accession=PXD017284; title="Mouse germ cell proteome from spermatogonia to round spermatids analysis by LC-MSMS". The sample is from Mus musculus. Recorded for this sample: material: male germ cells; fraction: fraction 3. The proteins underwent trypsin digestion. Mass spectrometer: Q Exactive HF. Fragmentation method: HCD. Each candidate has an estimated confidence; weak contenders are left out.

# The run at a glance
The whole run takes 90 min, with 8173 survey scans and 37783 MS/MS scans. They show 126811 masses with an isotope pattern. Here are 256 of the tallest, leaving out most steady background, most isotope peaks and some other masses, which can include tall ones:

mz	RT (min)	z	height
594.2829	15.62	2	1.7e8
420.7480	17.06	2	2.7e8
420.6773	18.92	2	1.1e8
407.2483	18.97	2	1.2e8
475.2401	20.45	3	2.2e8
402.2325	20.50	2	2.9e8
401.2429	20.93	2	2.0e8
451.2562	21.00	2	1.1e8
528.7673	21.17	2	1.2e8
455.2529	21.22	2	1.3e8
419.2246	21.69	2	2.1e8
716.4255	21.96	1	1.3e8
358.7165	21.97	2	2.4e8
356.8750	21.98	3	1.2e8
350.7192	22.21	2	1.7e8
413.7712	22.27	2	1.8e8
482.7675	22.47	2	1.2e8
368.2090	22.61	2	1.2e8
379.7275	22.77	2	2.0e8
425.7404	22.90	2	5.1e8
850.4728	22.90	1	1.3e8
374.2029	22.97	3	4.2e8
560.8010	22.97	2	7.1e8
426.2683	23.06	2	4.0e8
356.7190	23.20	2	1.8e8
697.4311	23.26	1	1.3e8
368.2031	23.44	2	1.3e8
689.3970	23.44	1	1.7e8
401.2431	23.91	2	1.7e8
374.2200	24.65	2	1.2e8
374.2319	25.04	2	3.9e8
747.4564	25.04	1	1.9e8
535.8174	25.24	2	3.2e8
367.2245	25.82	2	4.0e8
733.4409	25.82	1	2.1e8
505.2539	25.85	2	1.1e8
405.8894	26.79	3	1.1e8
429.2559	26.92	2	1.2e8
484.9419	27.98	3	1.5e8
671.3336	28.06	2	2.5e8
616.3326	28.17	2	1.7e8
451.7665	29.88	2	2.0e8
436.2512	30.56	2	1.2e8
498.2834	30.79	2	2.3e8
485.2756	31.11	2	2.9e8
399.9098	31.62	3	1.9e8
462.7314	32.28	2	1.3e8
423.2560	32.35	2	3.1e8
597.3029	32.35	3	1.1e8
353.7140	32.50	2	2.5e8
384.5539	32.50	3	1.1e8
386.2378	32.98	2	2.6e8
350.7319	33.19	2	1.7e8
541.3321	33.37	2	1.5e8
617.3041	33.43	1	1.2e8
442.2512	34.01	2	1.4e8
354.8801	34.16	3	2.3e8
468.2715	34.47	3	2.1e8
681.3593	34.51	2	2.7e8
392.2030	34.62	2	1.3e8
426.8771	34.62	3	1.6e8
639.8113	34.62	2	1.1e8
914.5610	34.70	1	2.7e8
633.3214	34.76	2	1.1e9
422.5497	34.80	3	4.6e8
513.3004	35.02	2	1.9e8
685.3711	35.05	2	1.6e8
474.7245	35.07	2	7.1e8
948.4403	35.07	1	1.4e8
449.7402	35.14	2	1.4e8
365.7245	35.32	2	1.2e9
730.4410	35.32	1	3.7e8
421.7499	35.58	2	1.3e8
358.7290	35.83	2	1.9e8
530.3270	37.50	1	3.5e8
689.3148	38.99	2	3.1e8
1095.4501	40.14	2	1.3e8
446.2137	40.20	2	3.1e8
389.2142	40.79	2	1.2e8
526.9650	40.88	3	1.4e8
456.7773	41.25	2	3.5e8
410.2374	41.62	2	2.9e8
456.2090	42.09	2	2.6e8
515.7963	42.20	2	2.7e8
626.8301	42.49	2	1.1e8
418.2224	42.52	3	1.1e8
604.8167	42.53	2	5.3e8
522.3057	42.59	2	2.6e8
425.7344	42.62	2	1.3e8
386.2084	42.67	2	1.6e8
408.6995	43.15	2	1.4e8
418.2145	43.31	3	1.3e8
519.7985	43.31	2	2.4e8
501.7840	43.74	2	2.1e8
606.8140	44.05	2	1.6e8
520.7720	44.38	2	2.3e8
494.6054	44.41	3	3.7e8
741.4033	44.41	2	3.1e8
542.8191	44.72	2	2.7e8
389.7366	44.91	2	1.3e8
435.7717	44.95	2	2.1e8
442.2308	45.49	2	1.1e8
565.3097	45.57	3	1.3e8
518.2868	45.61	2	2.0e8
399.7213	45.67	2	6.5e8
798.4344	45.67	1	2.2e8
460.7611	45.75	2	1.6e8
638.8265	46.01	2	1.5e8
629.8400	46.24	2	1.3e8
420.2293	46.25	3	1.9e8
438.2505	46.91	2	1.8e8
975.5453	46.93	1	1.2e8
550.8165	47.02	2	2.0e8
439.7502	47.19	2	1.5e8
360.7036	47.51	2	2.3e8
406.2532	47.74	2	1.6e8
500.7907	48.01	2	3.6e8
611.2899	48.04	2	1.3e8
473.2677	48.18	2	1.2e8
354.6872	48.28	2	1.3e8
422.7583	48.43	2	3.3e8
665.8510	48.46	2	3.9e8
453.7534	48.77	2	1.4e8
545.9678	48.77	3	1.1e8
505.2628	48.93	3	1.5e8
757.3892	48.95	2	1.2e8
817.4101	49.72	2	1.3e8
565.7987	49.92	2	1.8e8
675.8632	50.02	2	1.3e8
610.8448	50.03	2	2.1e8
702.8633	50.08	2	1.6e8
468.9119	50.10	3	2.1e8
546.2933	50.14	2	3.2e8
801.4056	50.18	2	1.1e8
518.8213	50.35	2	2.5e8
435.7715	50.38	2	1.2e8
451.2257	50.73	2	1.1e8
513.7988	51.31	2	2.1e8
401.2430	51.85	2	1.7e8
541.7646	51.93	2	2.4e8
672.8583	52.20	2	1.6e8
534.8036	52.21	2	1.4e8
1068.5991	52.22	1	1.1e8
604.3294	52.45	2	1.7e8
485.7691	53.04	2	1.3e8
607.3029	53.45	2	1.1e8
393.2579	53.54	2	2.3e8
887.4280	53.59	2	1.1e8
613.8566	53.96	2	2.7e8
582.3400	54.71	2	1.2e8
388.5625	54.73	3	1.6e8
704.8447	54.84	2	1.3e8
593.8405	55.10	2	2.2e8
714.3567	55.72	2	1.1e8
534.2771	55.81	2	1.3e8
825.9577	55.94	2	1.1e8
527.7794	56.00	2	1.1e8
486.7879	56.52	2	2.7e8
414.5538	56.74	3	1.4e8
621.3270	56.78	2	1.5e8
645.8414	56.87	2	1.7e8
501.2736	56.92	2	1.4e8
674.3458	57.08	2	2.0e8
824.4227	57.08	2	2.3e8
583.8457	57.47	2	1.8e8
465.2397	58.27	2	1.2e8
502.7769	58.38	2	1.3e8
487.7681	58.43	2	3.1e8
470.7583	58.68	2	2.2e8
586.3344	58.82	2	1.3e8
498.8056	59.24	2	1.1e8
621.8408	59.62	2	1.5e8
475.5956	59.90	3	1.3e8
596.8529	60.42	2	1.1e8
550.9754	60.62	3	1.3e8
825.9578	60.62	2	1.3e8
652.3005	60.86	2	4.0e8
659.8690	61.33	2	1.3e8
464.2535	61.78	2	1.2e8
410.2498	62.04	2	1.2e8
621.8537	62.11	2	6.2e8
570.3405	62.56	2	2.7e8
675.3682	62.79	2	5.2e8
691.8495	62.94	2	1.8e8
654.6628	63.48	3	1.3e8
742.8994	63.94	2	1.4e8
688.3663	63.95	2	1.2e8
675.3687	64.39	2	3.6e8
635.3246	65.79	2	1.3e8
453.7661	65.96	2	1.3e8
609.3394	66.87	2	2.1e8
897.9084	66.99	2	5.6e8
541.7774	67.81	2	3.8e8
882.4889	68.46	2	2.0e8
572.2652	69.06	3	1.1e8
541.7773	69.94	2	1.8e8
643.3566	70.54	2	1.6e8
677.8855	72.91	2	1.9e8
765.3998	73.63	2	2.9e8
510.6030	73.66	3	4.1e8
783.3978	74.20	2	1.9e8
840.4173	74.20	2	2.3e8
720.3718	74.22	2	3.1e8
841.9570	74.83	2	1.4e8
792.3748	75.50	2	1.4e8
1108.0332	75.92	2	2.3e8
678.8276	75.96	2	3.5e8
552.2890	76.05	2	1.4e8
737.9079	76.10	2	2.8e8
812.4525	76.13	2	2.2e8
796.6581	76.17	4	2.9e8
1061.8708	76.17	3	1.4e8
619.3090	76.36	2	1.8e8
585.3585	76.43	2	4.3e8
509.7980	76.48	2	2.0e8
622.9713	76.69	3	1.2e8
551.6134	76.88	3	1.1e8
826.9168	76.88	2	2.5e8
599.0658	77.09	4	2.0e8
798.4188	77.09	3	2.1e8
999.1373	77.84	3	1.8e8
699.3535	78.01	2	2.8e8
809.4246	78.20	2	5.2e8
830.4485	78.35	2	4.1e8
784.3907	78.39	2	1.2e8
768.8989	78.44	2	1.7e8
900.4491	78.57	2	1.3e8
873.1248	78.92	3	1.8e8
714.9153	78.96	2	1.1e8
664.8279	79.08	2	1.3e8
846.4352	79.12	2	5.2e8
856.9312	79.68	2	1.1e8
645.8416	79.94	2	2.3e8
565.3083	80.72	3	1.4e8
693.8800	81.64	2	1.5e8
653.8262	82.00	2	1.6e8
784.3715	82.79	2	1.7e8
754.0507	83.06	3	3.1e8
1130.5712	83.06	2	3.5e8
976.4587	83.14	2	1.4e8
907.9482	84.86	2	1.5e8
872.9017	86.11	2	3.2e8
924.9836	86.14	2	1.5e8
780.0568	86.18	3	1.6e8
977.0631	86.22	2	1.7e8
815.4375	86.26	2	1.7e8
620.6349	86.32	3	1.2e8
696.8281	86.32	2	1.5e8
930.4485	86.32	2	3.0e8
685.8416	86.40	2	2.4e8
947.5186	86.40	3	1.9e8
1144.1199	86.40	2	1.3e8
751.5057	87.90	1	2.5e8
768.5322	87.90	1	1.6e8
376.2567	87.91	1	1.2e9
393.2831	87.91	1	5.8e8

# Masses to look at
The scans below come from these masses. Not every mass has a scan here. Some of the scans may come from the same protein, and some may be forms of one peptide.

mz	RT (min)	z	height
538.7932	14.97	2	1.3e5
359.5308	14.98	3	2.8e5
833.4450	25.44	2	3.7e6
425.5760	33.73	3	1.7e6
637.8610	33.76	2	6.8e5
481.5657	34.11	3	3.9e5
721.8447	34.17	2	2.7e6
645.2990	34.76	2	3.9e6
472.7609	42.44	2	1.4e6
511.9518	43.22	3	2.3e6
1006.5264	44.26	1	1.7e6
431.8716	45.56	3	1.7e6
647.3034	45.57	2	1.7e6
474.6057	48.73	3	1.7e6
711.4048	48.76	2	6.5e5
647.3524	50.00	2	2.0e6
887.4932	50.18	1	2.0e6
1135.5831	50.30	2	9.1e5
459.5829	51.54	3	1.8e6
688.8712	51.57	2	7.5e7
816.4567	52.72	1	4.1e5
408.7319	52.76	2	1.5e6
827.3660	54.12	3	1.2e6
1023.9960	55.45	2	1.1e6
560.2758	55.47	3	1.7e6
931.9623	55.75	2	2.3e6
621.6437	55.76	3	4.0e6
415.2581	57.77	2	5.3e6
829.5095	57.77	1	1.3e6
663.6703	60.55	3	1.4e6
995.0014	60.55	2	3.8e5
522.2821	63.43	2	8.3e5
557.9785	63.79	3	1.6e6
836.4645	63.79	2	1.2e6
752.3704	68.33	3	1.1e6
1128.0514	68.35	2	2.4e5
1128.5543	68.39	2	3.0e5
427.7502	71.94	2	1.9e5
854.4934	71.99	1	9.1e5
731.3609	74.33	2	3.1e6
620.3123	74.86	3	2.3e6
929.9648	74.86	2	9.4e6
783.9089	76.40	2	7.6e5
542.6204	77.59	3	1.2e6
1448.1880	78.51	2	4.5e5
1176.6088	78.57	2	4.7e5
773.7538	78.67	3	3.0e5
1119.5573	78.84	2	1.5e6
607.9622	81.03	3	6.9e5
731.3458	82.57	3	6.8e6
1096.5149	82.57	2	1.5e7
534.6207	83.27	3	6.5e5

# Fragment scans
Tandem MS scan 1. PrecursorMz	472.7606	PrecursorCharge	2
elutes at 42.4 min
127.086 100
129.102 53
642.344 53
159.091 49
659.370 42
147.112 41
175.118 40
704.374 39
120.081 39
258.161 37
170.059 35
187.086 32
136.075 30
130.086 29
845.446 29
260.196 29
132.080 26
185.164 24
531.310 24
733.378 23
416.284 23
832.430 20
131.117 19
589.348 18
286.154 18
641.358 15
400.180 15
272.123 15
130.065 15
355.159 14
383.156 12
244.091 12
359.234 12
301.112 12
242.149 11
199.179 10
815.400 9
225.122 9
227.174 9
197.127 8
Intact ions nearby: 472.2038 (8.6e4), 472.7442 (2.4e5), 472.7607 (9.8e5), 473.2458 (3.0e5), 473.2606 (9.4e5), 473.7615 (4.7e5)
First choice: VWQDGVLK [99%]
Peak identities: 129.102 y_1-H2O, 130.086 y_1-NH3, 147.112 y_1, 159.091 immonium W, 258.161 a_2, 260.196 y_2, 272.123 internal DGV, 286.154 b_2, 301.112 internal QDG, 400.180 internal QDGV, 416.284 y_4, 531.310 y_5, 641.358 y_6-H2O, 642.344 y_6-NH3, 659.370 y_6, 845.446 y_7

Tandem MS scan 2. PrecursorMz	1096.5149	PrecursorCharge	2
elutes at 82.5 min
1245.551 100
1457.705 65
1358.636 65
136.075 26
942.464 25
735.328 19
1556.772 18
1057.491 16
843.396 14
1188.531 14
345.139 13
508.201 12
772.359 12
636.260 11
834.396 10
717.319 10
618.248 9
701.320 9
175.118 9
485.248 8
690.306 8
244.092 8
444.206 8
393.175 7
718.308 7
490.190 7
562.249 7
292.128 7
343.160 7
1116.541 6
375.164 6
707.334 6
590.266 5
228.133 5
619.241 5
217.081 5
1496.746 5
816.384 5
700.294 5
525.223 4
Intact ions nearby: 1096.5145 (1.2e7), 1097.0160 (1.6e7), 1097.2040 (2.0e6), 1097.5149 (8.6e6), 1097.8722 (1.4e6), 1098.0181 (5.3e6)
First choice: AGYTDQVVIGMDVAASEFYR [99%]
Peak identities: 136.075 immonium Y, 175.118 y_1, 217.081 internal TD, 228.133 internal QV, 244.092 internal DQ, 292.128 b_3, 343.160 internal DQV, 345.139 internal TDQ, 375.164 b_4-H2O, 393.175 b_4, 444.206 internal TDQV, 485.248 y_3, 490.190 b_5-H2O, 508.201 b_5, 618.248 b_6-H2O, 636.260 b_6, 701.320 y_5, 707.334 a_7, 717.319 b_7-H2O, 735.328 b_7, 772.359 y_6, 816.384 b_8-H2O, 834.396 b_8, 843.396 y_7, 942.464 y_8, 1057.491 y_9, 1188.531 y_10, 1245.551 y_11, 1358.636 y_12, 1457.705 y_13, 1556.772 y_14

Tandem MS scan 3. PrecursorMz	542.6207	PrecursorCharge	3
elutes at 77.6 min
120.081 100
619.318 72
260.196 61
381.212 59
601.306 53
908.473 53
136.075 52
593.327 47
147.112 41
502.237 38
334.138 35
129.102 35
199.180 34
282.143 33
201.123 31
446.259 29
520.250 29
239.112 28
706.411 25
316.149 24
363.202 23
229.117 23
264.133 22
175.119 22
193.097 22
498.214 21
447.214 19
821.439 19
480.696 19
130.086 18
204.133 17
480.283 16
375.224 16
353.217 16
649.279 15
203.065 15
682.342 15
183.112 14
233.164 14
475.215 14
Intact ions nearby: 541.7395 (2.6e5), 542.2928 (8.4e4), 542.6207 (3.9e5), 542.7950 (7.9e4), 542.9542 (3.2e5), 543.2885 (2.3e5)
First choice: HTPPSVVSDLFADIK [99%]
Peak identities: 120.081 immonium F, 129.102 y_1-H2O, 130.086 y_1-NH3, 147.112 y_1, 201.123 internal DL-CO, 203.065 internal SD, 229.117 internal DL, 239.112 b_2, 260.196 y_2, 264.133 internal PPS-H2O, 282.143 internal PPS, 316.149 internal SDL, 334.138 internal FAD, 375.224 y_3, 381.212 internal PPSV, 446.259 y_4, 480.283 internal PPSVV, 502.237 b_5-H2O, 520.250 b_5, 593.327 y_5, 601.306 b_6-H2O, 619.318 b_6, 706.411 y_6, 821.439 y_7, 908.473 y_8

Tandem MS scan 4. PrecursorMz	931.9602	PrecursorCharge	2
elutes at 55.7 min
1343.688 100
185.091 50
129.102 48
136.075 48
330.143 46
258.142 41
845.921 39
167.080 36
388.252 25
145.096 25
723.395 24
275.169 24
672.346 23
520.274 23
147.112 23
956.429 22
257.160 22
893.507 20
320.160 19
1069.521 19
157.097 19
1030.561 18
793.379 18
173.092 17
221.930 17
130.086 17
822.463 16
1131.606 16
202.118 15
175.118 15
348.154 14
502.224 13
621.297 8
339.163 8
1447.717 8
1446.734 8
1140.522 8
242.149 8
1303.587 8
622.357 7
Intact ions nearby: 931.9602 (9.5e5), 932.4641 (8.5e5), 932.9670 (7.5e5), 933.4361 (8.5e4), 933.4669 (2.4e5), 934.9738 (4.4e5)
First choice: TAPSYPDTHAVTAYLQK [99%]
Peak identities: 129.102 y_1-H2O, 130.086 y_1-NH3, 136.075 immonium Y, 145.096 a_2, 147.112 y_1, 157.097 internal PS-CO, 167.080 internal PS-H2O, 173.092 b_2, 185.091 internal PS, 242.149 a_3, 257.160 y_2-H2O, 258.142 y_2-NH3, 275.169 y_2, 330.143 internal PSY-H2O, 339.163 b_4-H2O, 348.154 internal PSY, 388.252 y_3, 502.224 b_5-H2O, 621.297 b_12++, 622.357 y_5, 672.346 y_12++, 723.395 y_6, 822.463 y_7, 845.921 y_15++, 893.507 y_8, 1030.561 y_9, 1131.606 y_10, 1140.522 b_11, 1343.688 y_12

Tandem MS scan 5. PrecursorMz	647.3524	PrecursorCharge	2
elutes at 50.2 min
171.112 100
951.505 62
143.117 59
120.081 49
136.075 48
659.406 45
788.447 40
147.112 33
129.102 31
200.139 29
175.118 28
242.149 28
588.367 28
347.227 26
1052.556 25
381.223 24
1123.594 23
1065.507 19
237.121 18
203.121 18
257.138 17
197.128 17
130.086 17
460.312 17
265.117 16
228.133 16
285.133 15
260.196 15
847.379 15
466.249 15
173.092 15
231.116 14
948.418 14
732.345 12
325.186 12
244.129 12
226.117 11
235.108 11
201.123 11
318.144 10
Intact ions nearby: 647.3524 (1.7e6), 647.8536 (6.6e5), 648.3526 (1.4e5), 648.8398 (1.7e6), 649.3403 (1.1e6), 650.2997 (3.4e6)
First choice: VAATYEAGALSLK [99%]
Peak identities: 129.102 y_1-H2O, 130.086 y_1-NH3, 136.075 immonium Y, 143.117 a_2, 147.112 y_1, 171.112 b_2, 173.092 internal AT, 201.123 internal LS, 226.117 internal AAT-H2O, 237.121 internal TY-CO, 242.149 b_3, 244.129 internal AAT, 260.196 y_2, 265.117 internal TY, 325.186 b_4-H2O, 347.227 y_3, 460.312 y_4, 588.367 y_6, 659.406 y_7, 788.447 y_8, 951.505 y_9, 1052.556 y_10, 1123.594 y_11

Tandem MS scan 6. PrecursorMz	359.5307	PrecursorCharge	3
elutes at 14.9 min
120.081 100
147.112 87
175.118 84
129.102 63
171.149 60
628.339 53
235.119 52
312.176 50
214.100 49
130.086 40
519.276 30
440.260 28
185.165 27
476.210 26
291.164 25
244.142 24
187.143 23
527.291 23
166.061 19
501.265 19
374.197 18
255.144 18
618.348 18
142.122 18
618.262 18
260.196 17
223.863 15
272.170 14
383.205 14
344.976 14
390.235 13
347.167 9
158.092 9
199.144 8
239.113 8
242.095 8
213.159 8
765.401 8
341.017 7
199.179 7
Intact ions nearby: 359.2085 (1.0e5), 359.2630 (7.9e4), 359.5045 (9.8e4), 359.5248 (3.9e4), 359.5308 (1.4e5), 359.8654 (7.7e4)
First choice: ITPHTSPAPR [99%]
Peak identities: 158.092 y_1-NH3, 175.118 y_1, 187.143 a_2, 255.144 y_2-NH3, 272.170 y_2, 374.197 y_7-H2O++, 383.205 y_7++, 440.260 y_4, 527.291 y_5, 628.339 y_6, 765.401 y_7

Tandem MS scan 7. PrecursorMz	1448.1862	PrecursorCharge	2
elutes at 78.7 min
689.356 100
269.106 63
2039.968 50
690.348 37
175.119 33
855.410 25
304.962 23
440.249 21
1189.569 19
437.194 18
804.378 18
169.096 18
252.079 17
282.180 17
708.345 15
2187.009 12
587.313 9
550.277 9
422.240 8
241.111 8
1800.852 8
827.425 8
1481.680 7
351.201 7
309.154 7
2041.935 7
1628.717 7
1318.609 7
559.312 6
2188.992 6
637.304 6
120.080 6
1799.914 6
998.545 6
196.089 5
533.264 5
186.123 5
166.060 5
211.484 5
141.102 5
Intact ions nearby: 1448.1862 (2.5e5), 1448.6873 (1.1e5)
First choice: MHPALSAFPSNIFYEGSLQN[Deamidated]GVTAADR with an M+1 precursor [90%]
Peak identities: 120.080 immonium F, 141.102 internal PA-CO, 169.096 internal PA, 175.119 y_1, 241.111 a_2, 269.106 b_2, 282.180 internal PAL, 437.194 b_4, 440.249 internal PALSA, 533.264 y_5, 550.277 b_5, 587.313 internal PALSAF, 637.304 b_6, 689.356 y_7, 690.348 b_7-H2O, 708.345 b_7, 804.378 y_8, 855.410 b_8, 1189.569 y_12, 1318.609 y_13, 1481.680 y_14, 1628.717 y_15, 2039.968 y_19, 2187.009 y_20, 2188.992 b_20-NH3

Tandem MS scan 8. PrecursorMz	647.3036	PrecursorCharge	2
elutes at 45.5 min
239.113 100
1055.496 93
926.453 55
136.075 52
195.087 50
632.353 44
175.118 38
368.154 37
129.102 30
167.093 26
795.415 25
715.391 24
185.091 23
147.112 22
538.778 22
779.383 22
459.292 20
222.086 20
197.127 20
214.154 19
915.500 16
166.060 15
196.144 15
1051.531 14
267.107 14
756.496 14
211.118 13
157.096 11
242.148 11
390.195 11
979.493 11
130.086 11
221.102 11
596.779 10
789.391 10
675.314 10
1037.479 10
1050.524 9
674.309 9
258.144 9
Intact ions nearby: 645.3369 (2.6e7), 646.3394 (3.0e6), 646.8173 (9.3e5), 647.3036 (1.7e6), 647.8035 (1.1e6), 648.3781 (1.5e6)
First choice: THEMYLNVMR [99%]
Peak identities: 136.075 immonium Y, 175.118 y_1, 211.118 a_2, 221.102 b_2-H2O, 239.113 b_2, 267.107 internal HE, 368.154 b_3, 596.779 y_9++, 632.353 y_5, 795.415 y_6, 926.453 y_7, 1037.479 y_8-H2O, 1055.496 y_8

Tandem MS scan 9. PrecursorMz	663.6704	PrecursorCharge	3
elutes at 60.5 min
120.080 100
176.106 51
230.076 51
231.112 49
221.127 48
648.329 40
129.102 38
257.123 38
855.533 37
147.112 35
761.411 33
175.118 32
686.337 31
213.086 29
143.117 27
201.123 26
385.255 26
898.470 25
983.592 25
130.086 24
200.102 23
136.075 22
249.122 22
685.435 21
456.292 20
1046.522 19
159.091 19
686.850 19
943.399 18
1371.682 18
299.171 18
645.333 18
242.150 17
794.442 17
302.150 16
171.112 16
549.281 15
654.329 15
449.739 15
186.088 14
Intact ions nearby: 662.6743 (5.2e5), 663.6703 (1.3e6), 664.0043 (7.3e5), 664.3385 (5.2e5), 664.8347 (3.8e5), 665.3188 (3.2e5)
First choice: FTAQGLPDLN[Deamidated]HSQVYAVK [85%]; alternatively something unlisted [15%]
Peak identities: 120.080 immonium F, 129.102 y_1-H2O, 130.086 y_1-NH3, 136.075 immonium Y, 147.112 y_1, 221.127 a_2, 231.112 b_2-H2O, 249.122 b_2, 257.123 internal AQG, 299.171 internal QGL, 302.150 b_3-H2O, 794.442 y_7, 1046.522 y_9, 1371.682 y_12

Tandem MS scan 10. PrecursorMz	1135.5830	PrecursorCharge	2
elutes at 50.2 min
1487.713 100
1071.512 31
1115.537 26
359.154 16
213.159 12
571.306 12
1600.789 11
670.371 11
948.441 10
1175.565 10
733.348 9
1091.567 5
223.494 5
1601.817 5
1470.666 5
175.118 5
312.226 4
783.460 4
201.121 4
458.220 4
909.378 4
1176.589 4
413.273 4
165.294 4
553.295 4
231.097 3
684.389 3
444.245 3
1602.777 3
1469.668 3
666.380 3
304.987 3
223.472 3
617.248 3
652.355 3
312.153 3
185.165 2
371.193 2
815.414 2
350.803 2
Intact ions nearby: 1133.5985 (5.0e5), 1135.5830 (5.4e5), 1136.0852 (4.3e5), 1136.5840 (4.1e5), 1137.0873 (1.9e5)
First choice: VLVTEQIPSQNLGSASSGQAQR [90%]
Peak identities: 175.118 y_1, 185.165 a_2, 201.121 internal VT, 213.159 b_2, 231.097 internal TE, 312.226 b_3, 359.154 internal TEQ, 371.193 internal EQI, 413.273 b_4, 458.220 internal VTEQ, 652.355 b_6-H2O, 670.371 b_6, 733.348 y_7, 783.460 b_7, 948.441 y_10, 1175.565 y_12, 1470.666 y_15-NH3, 1487.713 y_15, 1600.789 y_16

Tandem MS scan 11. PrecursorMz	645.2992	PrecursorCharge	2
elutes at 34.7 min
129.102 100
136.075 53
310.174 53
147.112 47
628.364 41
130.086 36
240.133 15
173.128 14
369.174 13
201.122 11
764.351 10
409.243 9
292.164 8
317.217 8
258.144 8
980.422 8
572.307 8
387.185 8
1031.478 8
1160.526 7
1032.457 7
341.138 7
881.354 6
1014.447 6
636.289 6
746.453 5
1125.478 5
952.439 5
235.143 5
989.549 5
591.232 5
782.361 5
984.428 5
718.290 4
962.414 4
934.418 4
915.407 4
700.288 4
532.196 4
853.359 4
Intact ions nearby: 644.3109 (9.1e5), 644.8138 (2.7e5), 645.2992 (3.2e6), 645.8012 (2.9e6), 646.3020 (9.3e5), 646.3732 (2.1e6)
First choice: not identified

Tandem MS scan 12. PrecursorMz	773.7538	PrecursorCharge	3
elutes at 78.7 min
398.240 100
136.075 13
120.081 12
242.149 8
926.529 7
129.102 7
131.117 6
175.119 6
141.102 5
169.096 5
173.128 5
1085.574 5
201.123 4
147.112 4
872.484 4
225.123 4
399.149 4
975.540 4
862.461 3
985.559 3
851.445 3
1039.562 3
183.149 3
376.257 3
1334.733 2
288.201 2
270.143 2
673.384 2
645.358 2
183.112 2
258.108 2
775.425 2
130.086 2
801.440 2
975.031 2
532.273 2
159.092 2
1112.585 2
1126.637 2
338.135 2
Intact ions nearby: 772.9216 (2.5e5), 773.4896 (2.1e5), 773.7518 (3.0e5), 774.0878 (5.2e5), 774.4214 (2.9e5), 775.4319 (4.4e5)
First choice: IQESLSVEVAHSLPALLEQQK [90%]
Peak identities: 129.102 y_1-H2O, 130.086 y_1-NH3, 147.112 y_1, 225.123 b_2-NH3, 242.149 b_2, 532.273 y_4, 645.358 y_5, 926.529 y_8, 975.031 y_18++, 975.540 y_18++ isotope, 1039.562 y_19++, 1126.637 y_10, 1334.733 y_12

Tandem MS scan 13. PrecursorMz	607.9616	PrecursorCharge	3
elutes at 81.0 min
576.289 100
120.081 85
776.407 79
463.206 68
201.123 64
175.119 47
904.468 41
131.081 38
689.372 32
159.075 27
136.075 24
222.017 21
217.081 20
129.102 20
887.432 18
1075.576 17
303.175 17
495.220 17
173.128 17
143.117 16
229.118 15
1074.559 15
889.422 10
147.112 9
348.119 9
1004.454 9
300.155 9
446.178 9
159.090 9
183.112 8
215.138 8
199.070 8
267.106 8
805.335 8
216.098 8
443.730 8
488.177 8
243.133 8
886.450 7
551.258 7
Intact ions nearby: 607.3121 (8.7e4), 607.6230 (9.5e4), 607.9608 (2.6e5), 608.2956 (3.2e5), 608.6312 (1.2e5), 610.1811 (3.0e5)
First choice: SAMSEIEGIQSLIC[Carbamidomethyl]QR [99%]
Peak identities: 131.081 a_2, 159.075 b_2, 173.128 internal SL-CO, 175.119 y_1, 183.112 internal SL-H2O, 199.070 internal SE-H2O, 201.123 internal SL, 215.138 internal EI-CO, 216.098 internal QS, 217.081 internal SE, 243.133 internal EI, 300.155 internal IEG, 303.175 y_2, 348.119 internal MSE, 443.730 y_7-H2O++, 446.178 y_3-NH3, 463.206 y_3, 488.177 b_5-H2O, 576.289 y_4, 689.372 y_5, 776.407 y_6, 805.335 b_8, 886.450 y_7-H2O, 887.432 y_7-NH3, 904.468 y_7, 1074.559 y_9

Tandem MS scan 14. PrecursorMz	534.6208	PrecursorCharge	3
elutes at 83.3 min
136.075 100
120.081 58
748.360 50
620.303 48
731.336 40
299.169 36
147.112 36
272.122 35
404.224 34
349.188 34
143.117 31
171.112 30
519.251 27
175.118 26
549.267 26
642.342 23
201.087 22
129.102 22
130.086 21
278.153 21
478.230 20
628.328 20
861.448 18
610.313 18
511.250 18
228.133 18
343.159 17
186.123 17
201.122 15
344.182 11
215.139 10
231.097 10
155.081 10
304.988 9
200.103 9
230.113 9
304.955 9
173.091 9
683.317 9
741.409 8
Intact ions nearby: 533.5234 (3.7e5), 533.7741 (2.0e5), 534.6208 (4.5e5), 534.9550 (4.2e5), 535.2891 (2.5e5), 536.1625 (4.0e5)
First choice: VAGAVTELIQAAEAMK [99%]
Peak identities: 129.102 y_1-H2O, 130.086 y_1-NH3, 143.117 a_2, 147.112 y_1, 171.112 b_2, 173.091 internal AE-CO, 200.103 internal QA, 201.087 internal AE, 201.122 internal VT, 228.133 b_3, 231.097 internal TE, 272.122 internal AAE, 278.153 y_2, 299.169 b_4, 343.159 internal AAEA, 344.182 internal TEL, 349.188 y_3, 478.230 y_4, 549.267 y_5, 610.313 b_7-H2O, 620.303 y_6, 628.328 b_7, 731.336 y_7-NH3, 741.409 b_8, 748.360 y_7, 861.448 y_8

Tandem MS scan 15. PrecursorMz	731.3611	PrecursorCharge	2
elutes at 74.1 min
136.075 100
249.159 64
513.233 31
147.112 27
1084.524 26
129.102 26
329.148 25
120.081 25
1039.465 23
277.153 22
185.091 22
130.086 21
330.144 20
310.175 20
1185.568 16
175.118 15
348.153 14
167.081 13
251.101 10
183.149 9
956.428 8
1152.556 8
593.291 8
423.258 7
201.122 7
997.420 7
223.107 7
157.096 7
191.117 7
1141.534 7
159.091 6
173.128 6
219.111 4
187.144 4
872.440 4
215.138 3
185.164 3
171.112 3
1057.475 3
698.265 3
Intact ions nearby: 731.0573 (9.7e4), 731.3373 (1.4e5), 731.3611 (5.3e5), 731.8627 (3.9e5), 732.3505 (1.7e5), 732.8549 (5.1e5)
First choice: YITPDQLADLYK and a sodium ion in place of a proton (+21.982 Da), position not fixed by the fragments [90%]
Peak identities: 129.102 y_1-H2O, 130.086 y_1-NH3, 136.075 immonium Y, 147.112 y_1, 187.144 internal IT-CO, 215.138 internal IT, 249.159 a_2, 251.101 internal D[Cation:Na]L, 277.153 b_2, 310.175 y_2, 423.258 y_3, 593.291 y_10++, 872.440 y_7, 1039.465 b_9, 1084.524 y_9, 1152.556 b_10, 1185.568 y_10

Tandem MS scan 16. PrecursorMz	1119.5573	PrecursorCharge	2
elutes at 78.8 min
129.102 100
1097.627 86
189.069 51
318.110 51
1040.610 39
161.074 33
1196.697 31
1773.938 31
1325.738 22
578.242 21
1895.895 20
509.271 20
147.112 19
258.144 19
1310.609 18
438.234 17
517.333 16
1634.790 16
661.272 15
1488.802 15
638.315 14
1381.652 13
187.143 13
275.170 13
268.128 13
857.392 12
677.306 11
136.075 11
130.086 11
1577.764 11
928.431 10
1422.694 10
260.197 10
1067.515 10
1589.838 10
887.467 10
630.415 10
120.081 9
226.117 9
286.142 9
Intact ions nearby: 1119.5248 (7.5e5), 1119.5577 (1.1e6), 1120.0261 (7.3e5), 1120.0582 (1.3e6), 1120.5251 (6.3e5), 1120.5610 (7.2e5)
First choice: GMEFPSTYEVGPGQQLGSILK [99%]
Peak identities: 120.081 immonium F, 129.102 y_1-H2O, 130.086 y_1-NH3, 136.075 immonium Y, 147.112 y_1, 161.074 a_2, 189.069 b_2, 258.144 internal LGS, 260.197 y_2, 318.110 b_3, 517.333 y_5, 578.242 internal PSTYE, 630.415 y_6, 887.467 y_17++, 1040.610 y_10, 1097.627 y_11, 1196.697 y_12, 1325.738 y_13, 1488.802 y_14, 1589.838 y_15, 1773.938 y_17

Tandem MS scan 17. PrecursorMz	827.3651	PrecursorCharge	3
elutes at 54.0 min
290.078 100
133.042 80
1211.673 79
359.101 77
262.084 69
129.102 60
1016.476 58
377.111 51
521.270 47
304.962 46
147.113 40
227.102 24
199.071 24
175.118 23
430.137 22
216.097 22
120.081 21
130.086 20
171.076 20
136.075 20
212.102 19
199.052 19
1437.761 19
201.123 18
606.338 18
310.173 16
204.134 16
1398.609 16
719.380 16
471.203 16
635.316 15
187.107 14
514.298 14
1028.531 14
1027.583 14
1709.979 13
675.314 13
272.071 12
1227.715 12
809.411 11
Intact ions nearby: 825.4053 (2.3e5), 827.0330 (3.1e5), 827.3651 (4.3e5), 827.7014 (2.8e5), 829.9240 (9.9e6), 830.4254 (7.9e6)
First choice: no reliable match

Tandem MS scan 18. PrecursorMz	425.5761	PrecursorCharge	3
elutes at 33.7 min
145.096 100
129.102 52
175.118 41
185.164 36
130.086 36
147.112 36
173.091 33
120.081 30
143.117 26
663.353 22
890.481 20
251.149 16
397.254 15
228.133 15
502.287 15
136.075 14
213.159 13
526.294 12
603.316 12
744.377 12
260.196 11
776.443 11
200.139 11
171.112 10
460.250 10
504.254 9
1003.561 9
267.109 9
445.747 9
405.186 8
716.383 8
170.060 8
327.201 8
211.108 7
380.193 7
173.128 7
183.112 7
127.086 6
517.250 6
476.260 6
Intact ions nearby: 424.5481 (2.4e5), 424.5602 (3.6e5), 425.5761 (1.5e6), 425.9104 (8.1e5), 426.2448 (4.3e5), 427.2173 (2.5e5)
First choice: TAVLNLHEHLK [99%]
Peak identities: 129.102 y_1-H2O, 130.086 y_1-NH3, 143.117 internal AV-CO, 145.096 a_2, 147.112 y_1, 171.112 internal AV, 173.091 b_2, 185.164 internal VL-CO, 200.139 internal LN-CO, 213.159 internal VL, 228.133 internal LN, 251.149 internal LH, 260.196 y_2, 267.109 internal HE, 327.201 internal VLN, 380.193 internal LHE, 397.254 y_3, 445.747 y_7++, 502.287 y_8++, 517.250 internal LHEH, 526.294 y_4, 663.353 y_5, 776.443 y_6, 890.481 y_7, 1003.561 y_8

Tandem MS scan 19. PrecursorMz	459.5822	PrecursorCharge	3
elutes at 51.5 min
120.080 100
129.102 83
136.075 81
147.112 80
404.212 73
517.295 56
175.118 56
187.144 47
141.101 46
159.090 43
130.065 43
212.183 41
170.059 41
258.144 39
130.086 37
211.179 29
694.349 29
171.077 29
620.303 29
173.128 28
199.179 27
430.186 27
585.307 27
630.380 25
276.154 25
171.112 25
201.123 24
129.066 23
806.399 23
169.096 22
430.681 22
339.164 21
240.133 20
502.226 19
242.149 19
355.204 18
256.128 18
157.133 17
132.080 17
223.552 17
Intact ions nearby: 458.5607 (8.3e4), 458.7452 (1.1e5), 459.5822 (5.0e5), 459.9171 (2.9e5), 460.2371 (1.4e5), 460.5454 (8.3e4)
First choice: YPASTVQILGAEK [90%]
Peak identities: 129.102 y_1-H2O, 130.086 y_1-NH3, 136.075 immonium Y, 147.112 y_1, 242.149 internal LGA, 256.128 internal PAS, 258.144 y_2-H2O, 276.154 y_2, 404.212 y_4, 502.226 b_5-H2O, 517.295 y_5, 630.380 y_6

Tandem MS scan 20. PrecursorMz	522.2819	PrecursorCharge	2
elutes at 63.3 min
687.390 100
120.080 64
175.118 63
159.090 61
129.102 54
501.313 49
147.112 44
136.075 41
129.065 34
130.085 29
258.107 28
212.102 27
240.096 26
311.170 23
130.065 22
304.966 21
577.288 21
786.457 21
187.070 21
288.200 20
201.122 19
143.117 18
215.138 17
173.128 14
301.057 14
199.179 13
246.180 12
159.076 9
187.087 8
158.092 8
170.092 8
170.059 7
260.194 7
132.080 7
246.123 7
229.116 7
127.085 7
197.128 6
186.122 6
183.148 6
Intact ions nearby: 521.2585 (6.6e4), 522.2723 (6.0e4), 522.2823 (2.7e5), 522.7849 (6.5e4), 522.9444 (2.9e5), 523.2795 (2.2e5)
First choice: EGAVWNVLR [99%]
Peak identities: 129.065 internal GA, 158.092 y_1-NH3, 159.076 a_2, 159.090 immonium W, 175.118 y_1, 187.070 b_2, 240.096 b_3-H2O, 258.107 b_3, 288.200 y_2, 501.313 y_4, 687.390 y_5, 786.457 y_6

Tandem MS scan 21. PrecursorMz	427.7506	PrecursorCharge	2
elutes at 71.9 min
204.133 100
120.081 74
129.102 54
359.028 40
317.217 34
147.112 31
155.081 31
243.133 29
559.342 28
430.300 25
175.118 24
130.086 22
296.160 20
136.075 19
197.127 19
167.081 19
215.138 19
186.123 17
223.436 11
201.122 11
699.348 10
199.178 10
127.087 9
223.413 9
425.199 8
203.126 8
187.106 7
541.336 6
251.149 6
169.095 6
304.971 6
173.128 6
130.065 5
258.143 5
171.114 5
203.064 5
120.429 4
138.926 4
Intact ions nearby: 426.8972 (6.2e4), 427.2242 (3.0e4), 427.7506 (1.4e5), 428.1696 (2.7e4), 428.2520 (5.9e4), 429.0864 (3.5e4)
First choice: [Gln->pyro-Glu]-QALELLGK [99%]
Peak identities: 129.102 y_1-H2O, 130.086 y_1-NH3, 147.112 y_1, 155.081 a_2, 171.114 internal LG, 186.123 y_2-H2O, 187.106 y_2-NH3, 204.133 y_2, 215.138 internal LE-CO, 243.133 internal LE, 296.160 b_3, 317.217 y_3, 425.199 b_4, 430.300 y_4, 541.336 y_5-H2O, 559.342 y_5

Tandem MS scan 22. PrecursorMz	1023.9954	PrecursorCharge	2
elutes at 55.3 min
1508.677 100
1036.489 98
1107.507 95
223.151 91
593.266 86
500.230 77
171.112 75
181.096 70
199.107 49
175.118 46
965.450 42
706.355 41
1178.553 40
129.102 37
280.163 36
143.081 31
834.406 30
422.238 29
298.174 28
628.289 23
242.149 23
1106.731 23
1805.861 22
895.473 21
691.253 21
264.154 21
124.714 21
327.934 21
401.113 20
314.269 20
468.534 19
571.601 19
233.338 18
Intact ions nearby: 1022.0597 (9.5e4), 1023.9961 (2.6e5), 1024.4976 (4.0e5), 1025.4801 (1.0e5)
First choice: AAVPTVSDQAAAMQLSQC[Carbamidomethyl]AK [99%]
Peak identities: 129.102 y_1-H2O, 143.081 b_2, 171.112 internal AV, 181.096 internal PT-H2O, 199.107 internal PT, 242.149 b_3, 280.163 internal VPT-H2O, 298.174 internal VPT, 422.238 b_5-H2O, 500.230 internal PTVSD, 593.266 y_5, 628.289 internal PTVSDQ, 706.355 y_6, 834.406 y_7, 965.450 y_8, 1036.489 y_9, 1107.507 y_10, 1178.553 y_11, 1508.677 y_14, 1805.861 y_17

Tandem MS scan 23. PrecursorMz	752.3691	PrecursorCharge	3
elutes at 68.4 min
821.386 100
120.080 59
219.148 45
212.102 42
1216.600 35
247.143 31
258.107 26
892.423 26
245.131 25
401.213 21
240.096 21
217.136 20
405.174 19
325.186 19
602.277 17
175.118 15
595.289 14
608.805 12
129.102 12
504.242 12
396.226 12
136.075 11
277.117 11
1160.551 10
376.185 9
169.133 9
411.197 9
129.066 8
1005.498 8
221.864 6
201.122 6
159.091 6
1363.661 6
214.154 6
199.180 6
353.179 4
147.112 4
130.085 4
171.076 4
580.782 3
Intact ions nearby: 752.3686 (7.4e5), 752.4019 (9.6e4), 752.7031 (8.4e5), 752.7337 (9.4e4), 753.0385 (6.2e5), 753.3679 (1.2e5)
First choice: VFEQISTSFPNLAPEGHPER [99%]
Peak identities: 120.080 immonium F, 175.118 y_1, 201.122 internal IS, 212.102 internal PN, 219.148 a_2, 240.096 internal EQ-H2O, 247.143 b_2, 258.107 internal EQ, 277.117 internal FE, 325.186 internal PNL, 376.185 b_3, 401.213 y_3, 405.174 internal FEQ, 411.197 y_7++, 504.242 b_4, 595.289 y_5, 608.805 y_11++, 821.386 y_7, 892.423 y_8, 1005.498 y_9, 1216.600 y_11, 1363.661 y_12

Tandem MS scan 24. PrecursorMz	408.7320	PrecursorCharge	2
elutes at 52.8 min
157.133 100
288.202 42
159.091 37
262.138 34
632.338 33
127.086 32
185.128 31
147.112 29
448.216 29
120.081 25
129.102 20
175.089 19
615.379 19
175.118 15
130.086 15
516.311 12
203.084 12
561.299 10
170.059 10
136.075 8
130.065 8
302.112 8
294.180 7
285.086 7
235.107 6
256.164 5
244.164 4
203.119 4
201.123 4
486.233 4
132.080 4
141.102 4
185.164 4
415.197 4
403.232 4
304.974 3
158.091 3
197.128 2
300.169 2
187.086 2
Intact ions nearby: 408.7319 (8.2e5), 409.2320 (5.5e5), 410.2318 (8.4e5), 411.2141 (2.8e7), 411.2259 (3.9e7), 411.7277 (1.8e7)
First choice: ALALWDK [99%]
Peak identities: 129.102 y_1-H2O, 130.086 y_1-NH3, 147.112 y_1, 157.133 a_2, 159.091 immonium W, 185.128 b_2, 256.164 b_3, 262.138 y_2, 300.169 internal LW, 302.112 internal WD, 415.197 internal LWD, 448.216 y_3, 486.233 internal ALWD, 561.299 y_4, 632.338 y_5

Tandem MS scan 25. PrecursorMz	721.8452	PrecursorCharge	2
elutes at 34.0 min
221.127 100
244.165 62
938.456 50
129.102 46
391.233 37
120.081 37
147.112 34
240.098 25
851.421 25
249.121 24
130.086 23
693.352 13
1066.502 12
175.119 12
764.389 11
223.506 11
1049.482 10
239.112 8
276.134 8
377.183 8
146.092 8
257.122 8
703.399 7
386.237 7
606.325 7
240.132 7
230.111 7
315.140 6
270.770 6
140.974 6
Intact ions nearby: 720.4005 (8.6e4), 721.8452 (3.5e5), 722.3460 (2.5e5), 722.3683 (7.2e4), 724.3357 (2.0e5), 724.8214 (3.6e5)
First choice: TFQQSSASSQFPK [99%]
Peak identities: 120.081 immonium F, 129.102 y_1-H2O, 130.086 y_1-NH3, 147.112 y_1, 221.127 a_2, 244.165 y_2, 249.121 b_2, 257.122 internal QQ, 276.134 internal FQ, 377.183 b_3, 391.233 y_3, 606.325 y_5, 693.352 y_6, 764.389 y_7, 851.421 y_8, 938.456 y_9, 1049.482 y_10-NH3, 1066.502 y_10

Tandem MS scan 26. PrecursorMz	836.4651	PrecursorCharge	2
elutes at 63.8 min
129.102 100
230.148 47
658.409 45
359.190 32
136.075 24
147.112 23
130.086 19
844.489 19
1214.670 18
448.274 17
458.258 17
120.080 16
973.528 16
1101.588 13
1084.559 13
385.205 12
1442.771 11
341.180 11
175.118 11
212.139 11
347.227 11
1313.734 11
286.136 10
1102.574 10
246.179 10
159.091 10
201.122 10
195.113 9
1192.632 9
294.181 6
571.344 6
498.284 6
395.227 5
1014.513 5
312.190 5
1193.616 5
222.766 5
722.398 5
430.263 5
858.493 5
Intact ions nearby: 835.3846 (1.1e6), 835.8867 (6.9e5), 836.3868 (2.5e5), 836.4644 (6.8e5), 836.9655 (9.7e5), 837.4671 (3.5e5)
First choice: TKEVLQEWPLTTVK [99%]
Peak identities: 129.102 y_1-H2O, 130.086 y_1-NH3, 147.112 y_1, 159.091 immonium W, 201.122 internal TV, 212.139 b_2-H2O, 230.148 b_2, 246.179 y_2, 294.181 internal PLT-H2O, 312.190 internal PLT, 341.180 b_3-H2O, 347.227 y_3, 359.190 b_3, 430.263 y_4-H2O, 448.274 y_4, 458.258 b_4, 571.344 b_5, 658.409 y_6, 844.489 y_7, 973.528 y_8, 1014.513 b_8, 1084.559 y_9-NH3, 1101.588 y_9, 1214.670 y_10, 1313.734 y_11, 1442.771 y_12

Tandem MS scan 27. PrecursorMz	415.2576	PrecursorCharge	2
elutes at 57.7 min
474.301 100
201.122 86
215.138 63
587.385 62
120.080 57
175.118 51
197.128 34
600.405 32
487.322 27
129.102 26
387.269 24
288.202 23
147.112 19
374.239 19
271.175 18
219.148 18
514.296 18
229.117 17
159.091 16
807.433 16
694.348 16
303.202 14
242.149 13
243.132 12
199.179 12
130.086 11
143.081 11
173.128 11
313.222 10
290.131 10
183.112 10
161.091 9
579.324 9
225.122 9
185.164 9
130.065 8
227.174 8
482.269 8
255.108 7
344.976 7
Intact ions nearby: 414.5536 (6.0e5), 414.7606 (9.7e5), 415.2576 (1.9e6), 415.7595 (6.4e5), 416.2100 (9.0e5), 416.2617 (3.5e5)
First choice: ELLSVLR [90%]; alternatively ELLSVIR [5%]
The I/L forms fit the peaks equally well.
Peak identities, taking the likeliest candidate: 175.118 y_1, 215.138 a_2, 225.122 b_2-H2O, 243.132 b_2, 271.175 y_2-NH3, 288.202 y_2, 387.269 y_3, 474.301 y_4, 587.385 y_5

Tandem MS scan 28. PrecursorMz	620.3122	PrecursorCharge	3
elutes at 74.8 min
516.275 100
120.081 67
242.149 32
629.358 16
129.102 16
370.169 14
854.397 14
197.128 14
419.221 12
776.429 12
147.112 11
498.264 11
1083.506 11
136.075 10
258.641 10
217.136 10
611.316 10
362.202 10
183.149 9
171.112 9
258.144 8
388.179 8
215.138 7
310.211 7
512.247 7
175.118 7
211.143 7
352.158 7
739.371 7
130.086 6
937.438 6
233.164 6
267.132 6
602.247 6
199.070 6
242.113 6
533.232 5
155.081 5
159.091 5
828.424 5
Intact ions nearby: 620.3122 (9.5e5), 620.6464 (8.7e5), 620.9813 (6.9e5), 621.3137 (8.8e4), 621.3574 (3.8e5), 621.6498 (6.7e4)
First choice: VPIWDQDTQFLPGSQK [99%]
Peak identities: 120.081 immonium F, 129.102 y_1-H2O, 130.086 y_1-NH3, 147.112 y_1, 155.081 internal PG, 159.091 immonium W, 183.149 internal PI-CO, 197.128 b_2, 211.143 internal PI, 242.113 internal PGS, 258.144 y_2-NH3, 258.641 y_5++, 310.211 b_3, 362.202 y_3, 370.169 internal PGSQ, 419.221 y_4, 498.264 y_5-H2O, 512.247 internal PIWD, 516.275 y_5, 611.316 b_5, 629.358 y_6, 739.371 b_6, 776.429 y_7, 854.397 b_7, 937.438 b_8-H2O, 1083.506 b_9

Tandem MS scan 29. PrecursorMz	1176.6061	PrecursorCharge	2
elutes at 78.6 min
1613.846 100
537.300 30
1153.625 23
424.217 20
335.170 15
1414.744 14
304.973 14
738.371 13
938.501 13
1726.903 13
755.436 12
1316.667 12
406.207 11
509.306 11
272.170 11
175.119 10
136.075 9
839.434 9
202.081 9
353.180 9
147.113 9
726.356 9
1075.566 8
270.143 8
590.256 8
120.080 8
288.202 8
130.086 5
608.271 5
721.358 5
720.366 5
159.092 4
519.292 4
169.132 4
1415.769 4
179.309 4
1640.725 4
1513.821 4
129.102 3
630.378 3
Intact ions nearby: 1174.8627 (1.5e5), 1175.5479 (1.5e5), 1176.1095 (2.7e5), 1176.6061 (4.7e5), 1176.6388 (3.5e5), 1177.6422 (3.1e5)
First choice: SNPGPTALPSLYPSVDEQLLPR with an M+1 precursor [90%]
Peak identities: 136.075 immonium Y, 175.119 y_1, 202.081 b_2, 270.143 internal PTA, 272.170 y_2, 353.180 internal PGPT, 424.217 internal PGPTA, 537.300 internal PGPTAL, 608.271 b_7-NH3, 720.366 b_8-H2O, 721.358 b_8-NH3, 738.371 b_8, 755.436 y_6, 1075.566 y_20++, 1153.625 y_10, 1316.667 y_11, 1613.846 y_14, 1726.903 y_15

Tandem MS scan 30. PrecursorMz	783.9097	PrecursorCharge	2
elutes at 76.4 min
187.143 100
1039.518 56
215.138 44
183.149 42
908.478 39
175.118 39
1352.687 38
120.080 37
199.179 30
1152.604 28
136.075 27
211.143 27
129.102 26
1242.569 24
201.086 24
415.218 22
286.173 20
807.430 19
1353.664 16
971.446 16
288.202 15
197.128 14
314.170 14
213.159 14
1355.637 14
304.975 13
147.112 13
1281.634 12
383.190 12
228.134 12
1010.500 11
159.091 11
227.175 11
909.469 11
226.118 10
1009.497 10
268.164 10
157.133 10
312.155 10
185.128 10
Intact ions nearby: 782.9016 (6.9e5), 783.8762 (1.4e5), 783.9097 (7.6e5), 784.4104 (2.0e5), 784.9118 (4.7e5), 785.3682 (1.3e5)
First choice: TIAEIMTYQVELR [99%]
Peak identities: 136.075 immonium Y, 157.133 internal IA-CO, 175.118 y_1, 185.128 internal IA, 187.143 a_2, 197.128 b_2-H2O, 201.086 internal AE, 215.138 b_2, 228.134 internal QV, 268.164 b_3-H2O, 286.173 b_3, 288.202 y_2, 314.170 internal IAE, 415.218 b_4, 807.430 y_6, 908.478 y_7, 1039.518 y_8, 1152.604 y_9, 1281.634 y_10, 1352.687 y_11

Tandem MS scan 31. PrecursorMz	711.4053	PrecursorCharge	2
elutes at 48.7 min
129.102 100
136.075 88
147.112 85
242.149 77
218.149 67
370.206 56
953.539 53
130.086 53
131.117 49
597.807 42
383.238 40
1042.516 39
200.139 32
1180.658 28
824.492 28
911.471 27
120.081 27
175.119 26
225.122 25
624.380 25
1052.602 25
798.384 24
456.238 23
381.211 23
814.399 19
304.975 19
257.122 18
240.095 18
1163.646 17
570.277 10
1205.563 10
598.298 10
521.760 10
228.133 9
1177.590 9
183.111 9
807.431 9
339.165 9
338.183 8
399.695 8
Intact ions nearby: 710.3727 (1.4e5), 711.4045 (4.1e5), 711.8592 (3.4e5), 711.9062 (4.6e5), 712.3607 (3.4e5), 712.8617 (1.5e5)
First choice: IQQVETVLQHVK [99%]
Peak identities: 129.102 y_1-H2O, 130.086 y_1-NH3, 147.112 y_1, 200.139 internal QV-CO, 225.122 b_2-NH3, 228.133 internal QV, 242.149 b_2, 257.122 internal QQ, 370.206 b_3, 383.238 y_3, 624.380 y_5, 824.492 y_7, 953.539 y_8, 1052.602 y_9, 1163.646 y_10-NH3, 1180.658 y_10

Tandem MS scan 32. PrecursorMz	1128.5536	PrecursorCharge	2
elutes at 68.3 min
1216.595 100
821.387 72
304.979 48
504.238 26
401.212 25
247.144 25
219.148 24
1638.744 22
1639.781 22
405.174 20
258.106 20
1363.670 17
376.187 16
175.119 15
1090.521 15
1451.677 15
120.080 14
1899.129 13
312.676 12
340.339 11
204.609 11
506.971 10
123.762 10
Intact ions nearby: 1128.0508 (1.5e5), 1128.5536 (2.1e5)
First choice: VFEQISTSFPNLAPEGHPER with an M+1 precursor [90%]
Peak identities: 120.080 immonium F, 175.119 y_1, 219.148 a_2, 247.144 b_2, 258.106 internal EQ, 376.187 b_3, 401.212 y_3, 405.174 internal FEQ, 504.238 b_4, 821.387 y_7, 1216.595 y_11, 1363.670 b_12

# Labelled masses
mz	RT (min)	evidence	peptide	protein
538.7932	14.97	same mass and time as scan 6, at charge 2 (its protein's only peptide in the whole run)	ITPHTSPAPR	Pan3 (rests on one peptide)
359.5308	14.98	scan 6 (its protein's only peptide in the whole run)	ITPHTSPAPR	Pan3 (rests on one peptide)
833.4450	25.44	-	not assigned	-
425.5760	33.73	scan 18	TAVLNLHEHLK	Syne2
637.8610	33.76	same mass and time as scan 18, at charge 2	TAVLNLHEHLK	Syne2
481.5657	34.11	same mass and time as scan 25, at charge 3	TFQQSSASSQFPK	Tex16
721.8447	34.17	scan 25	TFQQSSASSQFPK	Tex16
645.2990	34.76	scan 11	not assigned	-
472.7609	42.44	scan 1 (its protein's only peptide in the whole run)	VWQDGVLK	Zgrf1 (rests on one peptide)
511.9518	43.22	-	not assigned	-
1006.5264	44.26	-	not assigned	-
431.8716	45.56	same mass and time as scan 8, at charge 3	THEMYLNVMR	Pik3c3
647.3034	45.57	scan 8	THEMYLNVMR	Pik3c3
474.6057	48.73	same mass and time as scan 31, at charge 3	IQQVETVLQHVK	Syne2
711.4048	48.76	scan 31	IQQVETVLQHVK	Syne2
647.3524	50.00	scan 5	VAATYEAGALSLK	Als2
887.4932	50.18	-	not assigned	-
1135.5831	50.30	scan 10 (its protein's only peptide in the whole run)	VLVTEQIPSQNLGSASSGQAQR	Aurka (rests on one peptide)
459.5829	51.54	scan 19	YPASTVQILGAEK	Nop56
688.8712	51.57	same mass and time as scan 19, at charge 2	YPASTVQILGAEK	Nop56
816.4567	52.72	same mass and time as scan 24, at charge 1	ALALWDK	Syne2
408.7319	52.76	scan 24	ALALWDK	Syne2
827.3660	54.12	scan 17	not assigned	-
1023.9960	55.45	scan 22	AAVPTVSDQAAAMQLSQC[Carbamidomethyl]AK	Tln2
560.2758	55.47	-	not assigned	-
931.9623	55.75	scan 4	TAPSYPDTHAVTAYLQK	Als2
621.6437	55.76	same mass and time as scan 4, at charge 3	TAPSYPDTHAVTAYLQK	Als2
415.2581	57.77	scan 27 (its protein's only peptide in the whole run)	ELLSVLR	Pmf1 (or a close relative) (rests on one peptide)
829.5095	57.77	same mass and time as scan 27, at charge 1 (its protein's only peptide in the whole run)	ELLSVLR	Pmf1 (or a close relative) (rests on one peptide)
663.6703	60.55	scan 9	FTAQGLPDLN[Deamidated]HSQVYAVK	Upf1
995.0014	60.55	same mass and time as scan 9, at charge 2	FTAQGLPDLN[Deamidated]HSQVYAVK	Upf1
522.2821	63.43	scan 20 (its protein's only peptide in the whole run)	EGAVWNVLR	Ndn (rests on one peptide)
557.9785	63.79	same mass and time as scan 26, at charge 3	TKEVLQEWPLTTVK	Tln2
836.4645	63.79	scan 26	TKEVLQEWPLTTVK	Tln2
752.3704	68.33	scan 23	VFEQISTSFPNLAPEGHPER	Syne2
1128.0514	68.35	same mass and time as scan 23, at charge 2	VFEQISTSFPNLAPEGHPER	Syne2
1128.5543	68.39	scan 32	VFEQISTSFPNLAPEGHPER with an M+1 precursor	Syne2
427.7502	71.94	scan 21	[Gln->pyro-Glu]-QALELLGK	Pik3c3
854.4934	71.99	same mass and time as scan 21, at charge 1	[Gln->pyro-Glu]-QALELLGK	Pik3c3
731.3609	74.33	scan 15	YITPDQLADLYK + a sodium ion in place of a proton (+21.982 Da) (site open)	Eno1
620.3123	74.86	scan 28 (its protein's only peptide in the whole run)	VPIWDQDTQFLPGSQK	Wdr74 (rests on one peptide)
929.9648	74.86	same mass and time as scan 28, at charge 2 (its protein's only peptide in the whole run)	VPIWDQDTQFLPGSQK	Wdr74 (rests on one peptide)
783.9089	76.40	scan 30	TIAEIMTYQVELR	Syne2
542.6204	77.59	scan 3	HTPPSVVSDLFADIK	Syne2
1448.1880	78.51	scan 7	MHPALSAFPSNIFYEGSLQN[Deamidated]GVTAADR with an M+1 precursor	Upf1
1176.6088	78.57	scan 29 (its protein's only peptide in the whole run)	SNPGPTALPSLYPSVDEQLLPR with an M+1 precursor	Btbd18 (rests on one peptide)
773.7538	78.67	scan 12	IQESLSVEVAHSLPALLEQQK	Syne2
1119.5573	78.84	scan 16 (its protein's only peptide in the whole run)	GMEFPSTYEVGPGQQLGSILK	Mcat (rests on one peptide)
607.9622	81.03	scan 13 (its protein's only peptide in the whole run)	SAMSEIEGIQSLIC[Carbamidomethyl]QR	Arhgef18 (rests on one peptide)
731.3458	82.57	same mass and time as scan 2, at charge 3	AGYTDQVVIGMDVAASEFYR	Eno1
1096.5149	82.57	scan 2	AGYTDQVVIGMDVAASEFYR	Eno1
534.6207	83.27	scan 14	VAGAVTELIQAAEAMK	Tln2

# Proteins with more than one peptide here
- Scans 2 and 15: 2 peptides of Alpha-enolase (Eno1, P17182). These scans cover residues 234-253 and 270-281 of its 434 residues.
- Scans 3, 12, 18, 23, 24, 30, 31 and 32: 7 peptides of Nesprin-2 (Syne2, Q6ZWQ0). These scans cover residues 48-62, 1634-1640, 1881-1892, 3588-3607, 3933-3945, 4052-4062 and 5599-5619 of its 6874 residues.
- Scans 4 and 5: 2 peptides of Alsin (Als2, Q920R0). These scans cover residues 329-345 and 401-413 of its 1651 residues.
- Scans 7 and 9: 2 peptides of Regulator of nonsense transcripts 1 (Upf1, Q9EPU0). These scans cover residues 469-486 and 710-736 of its 1124 residues.
- Scans 8 and 21: 2 peptides of Phosphatidylinositol 3-kinase catalytic subunit type 3 (Pik3c3, Q6PF93). These scans cover residues 347-354 and 513-522 of its 887 residues.
- Scans 14, 22 and 26: 3 peptides of Talin-2 (Tln2, Q71LX4). These scans cover residues 347-360, 1009-1028 and 2188-2203 of its 2375 residues.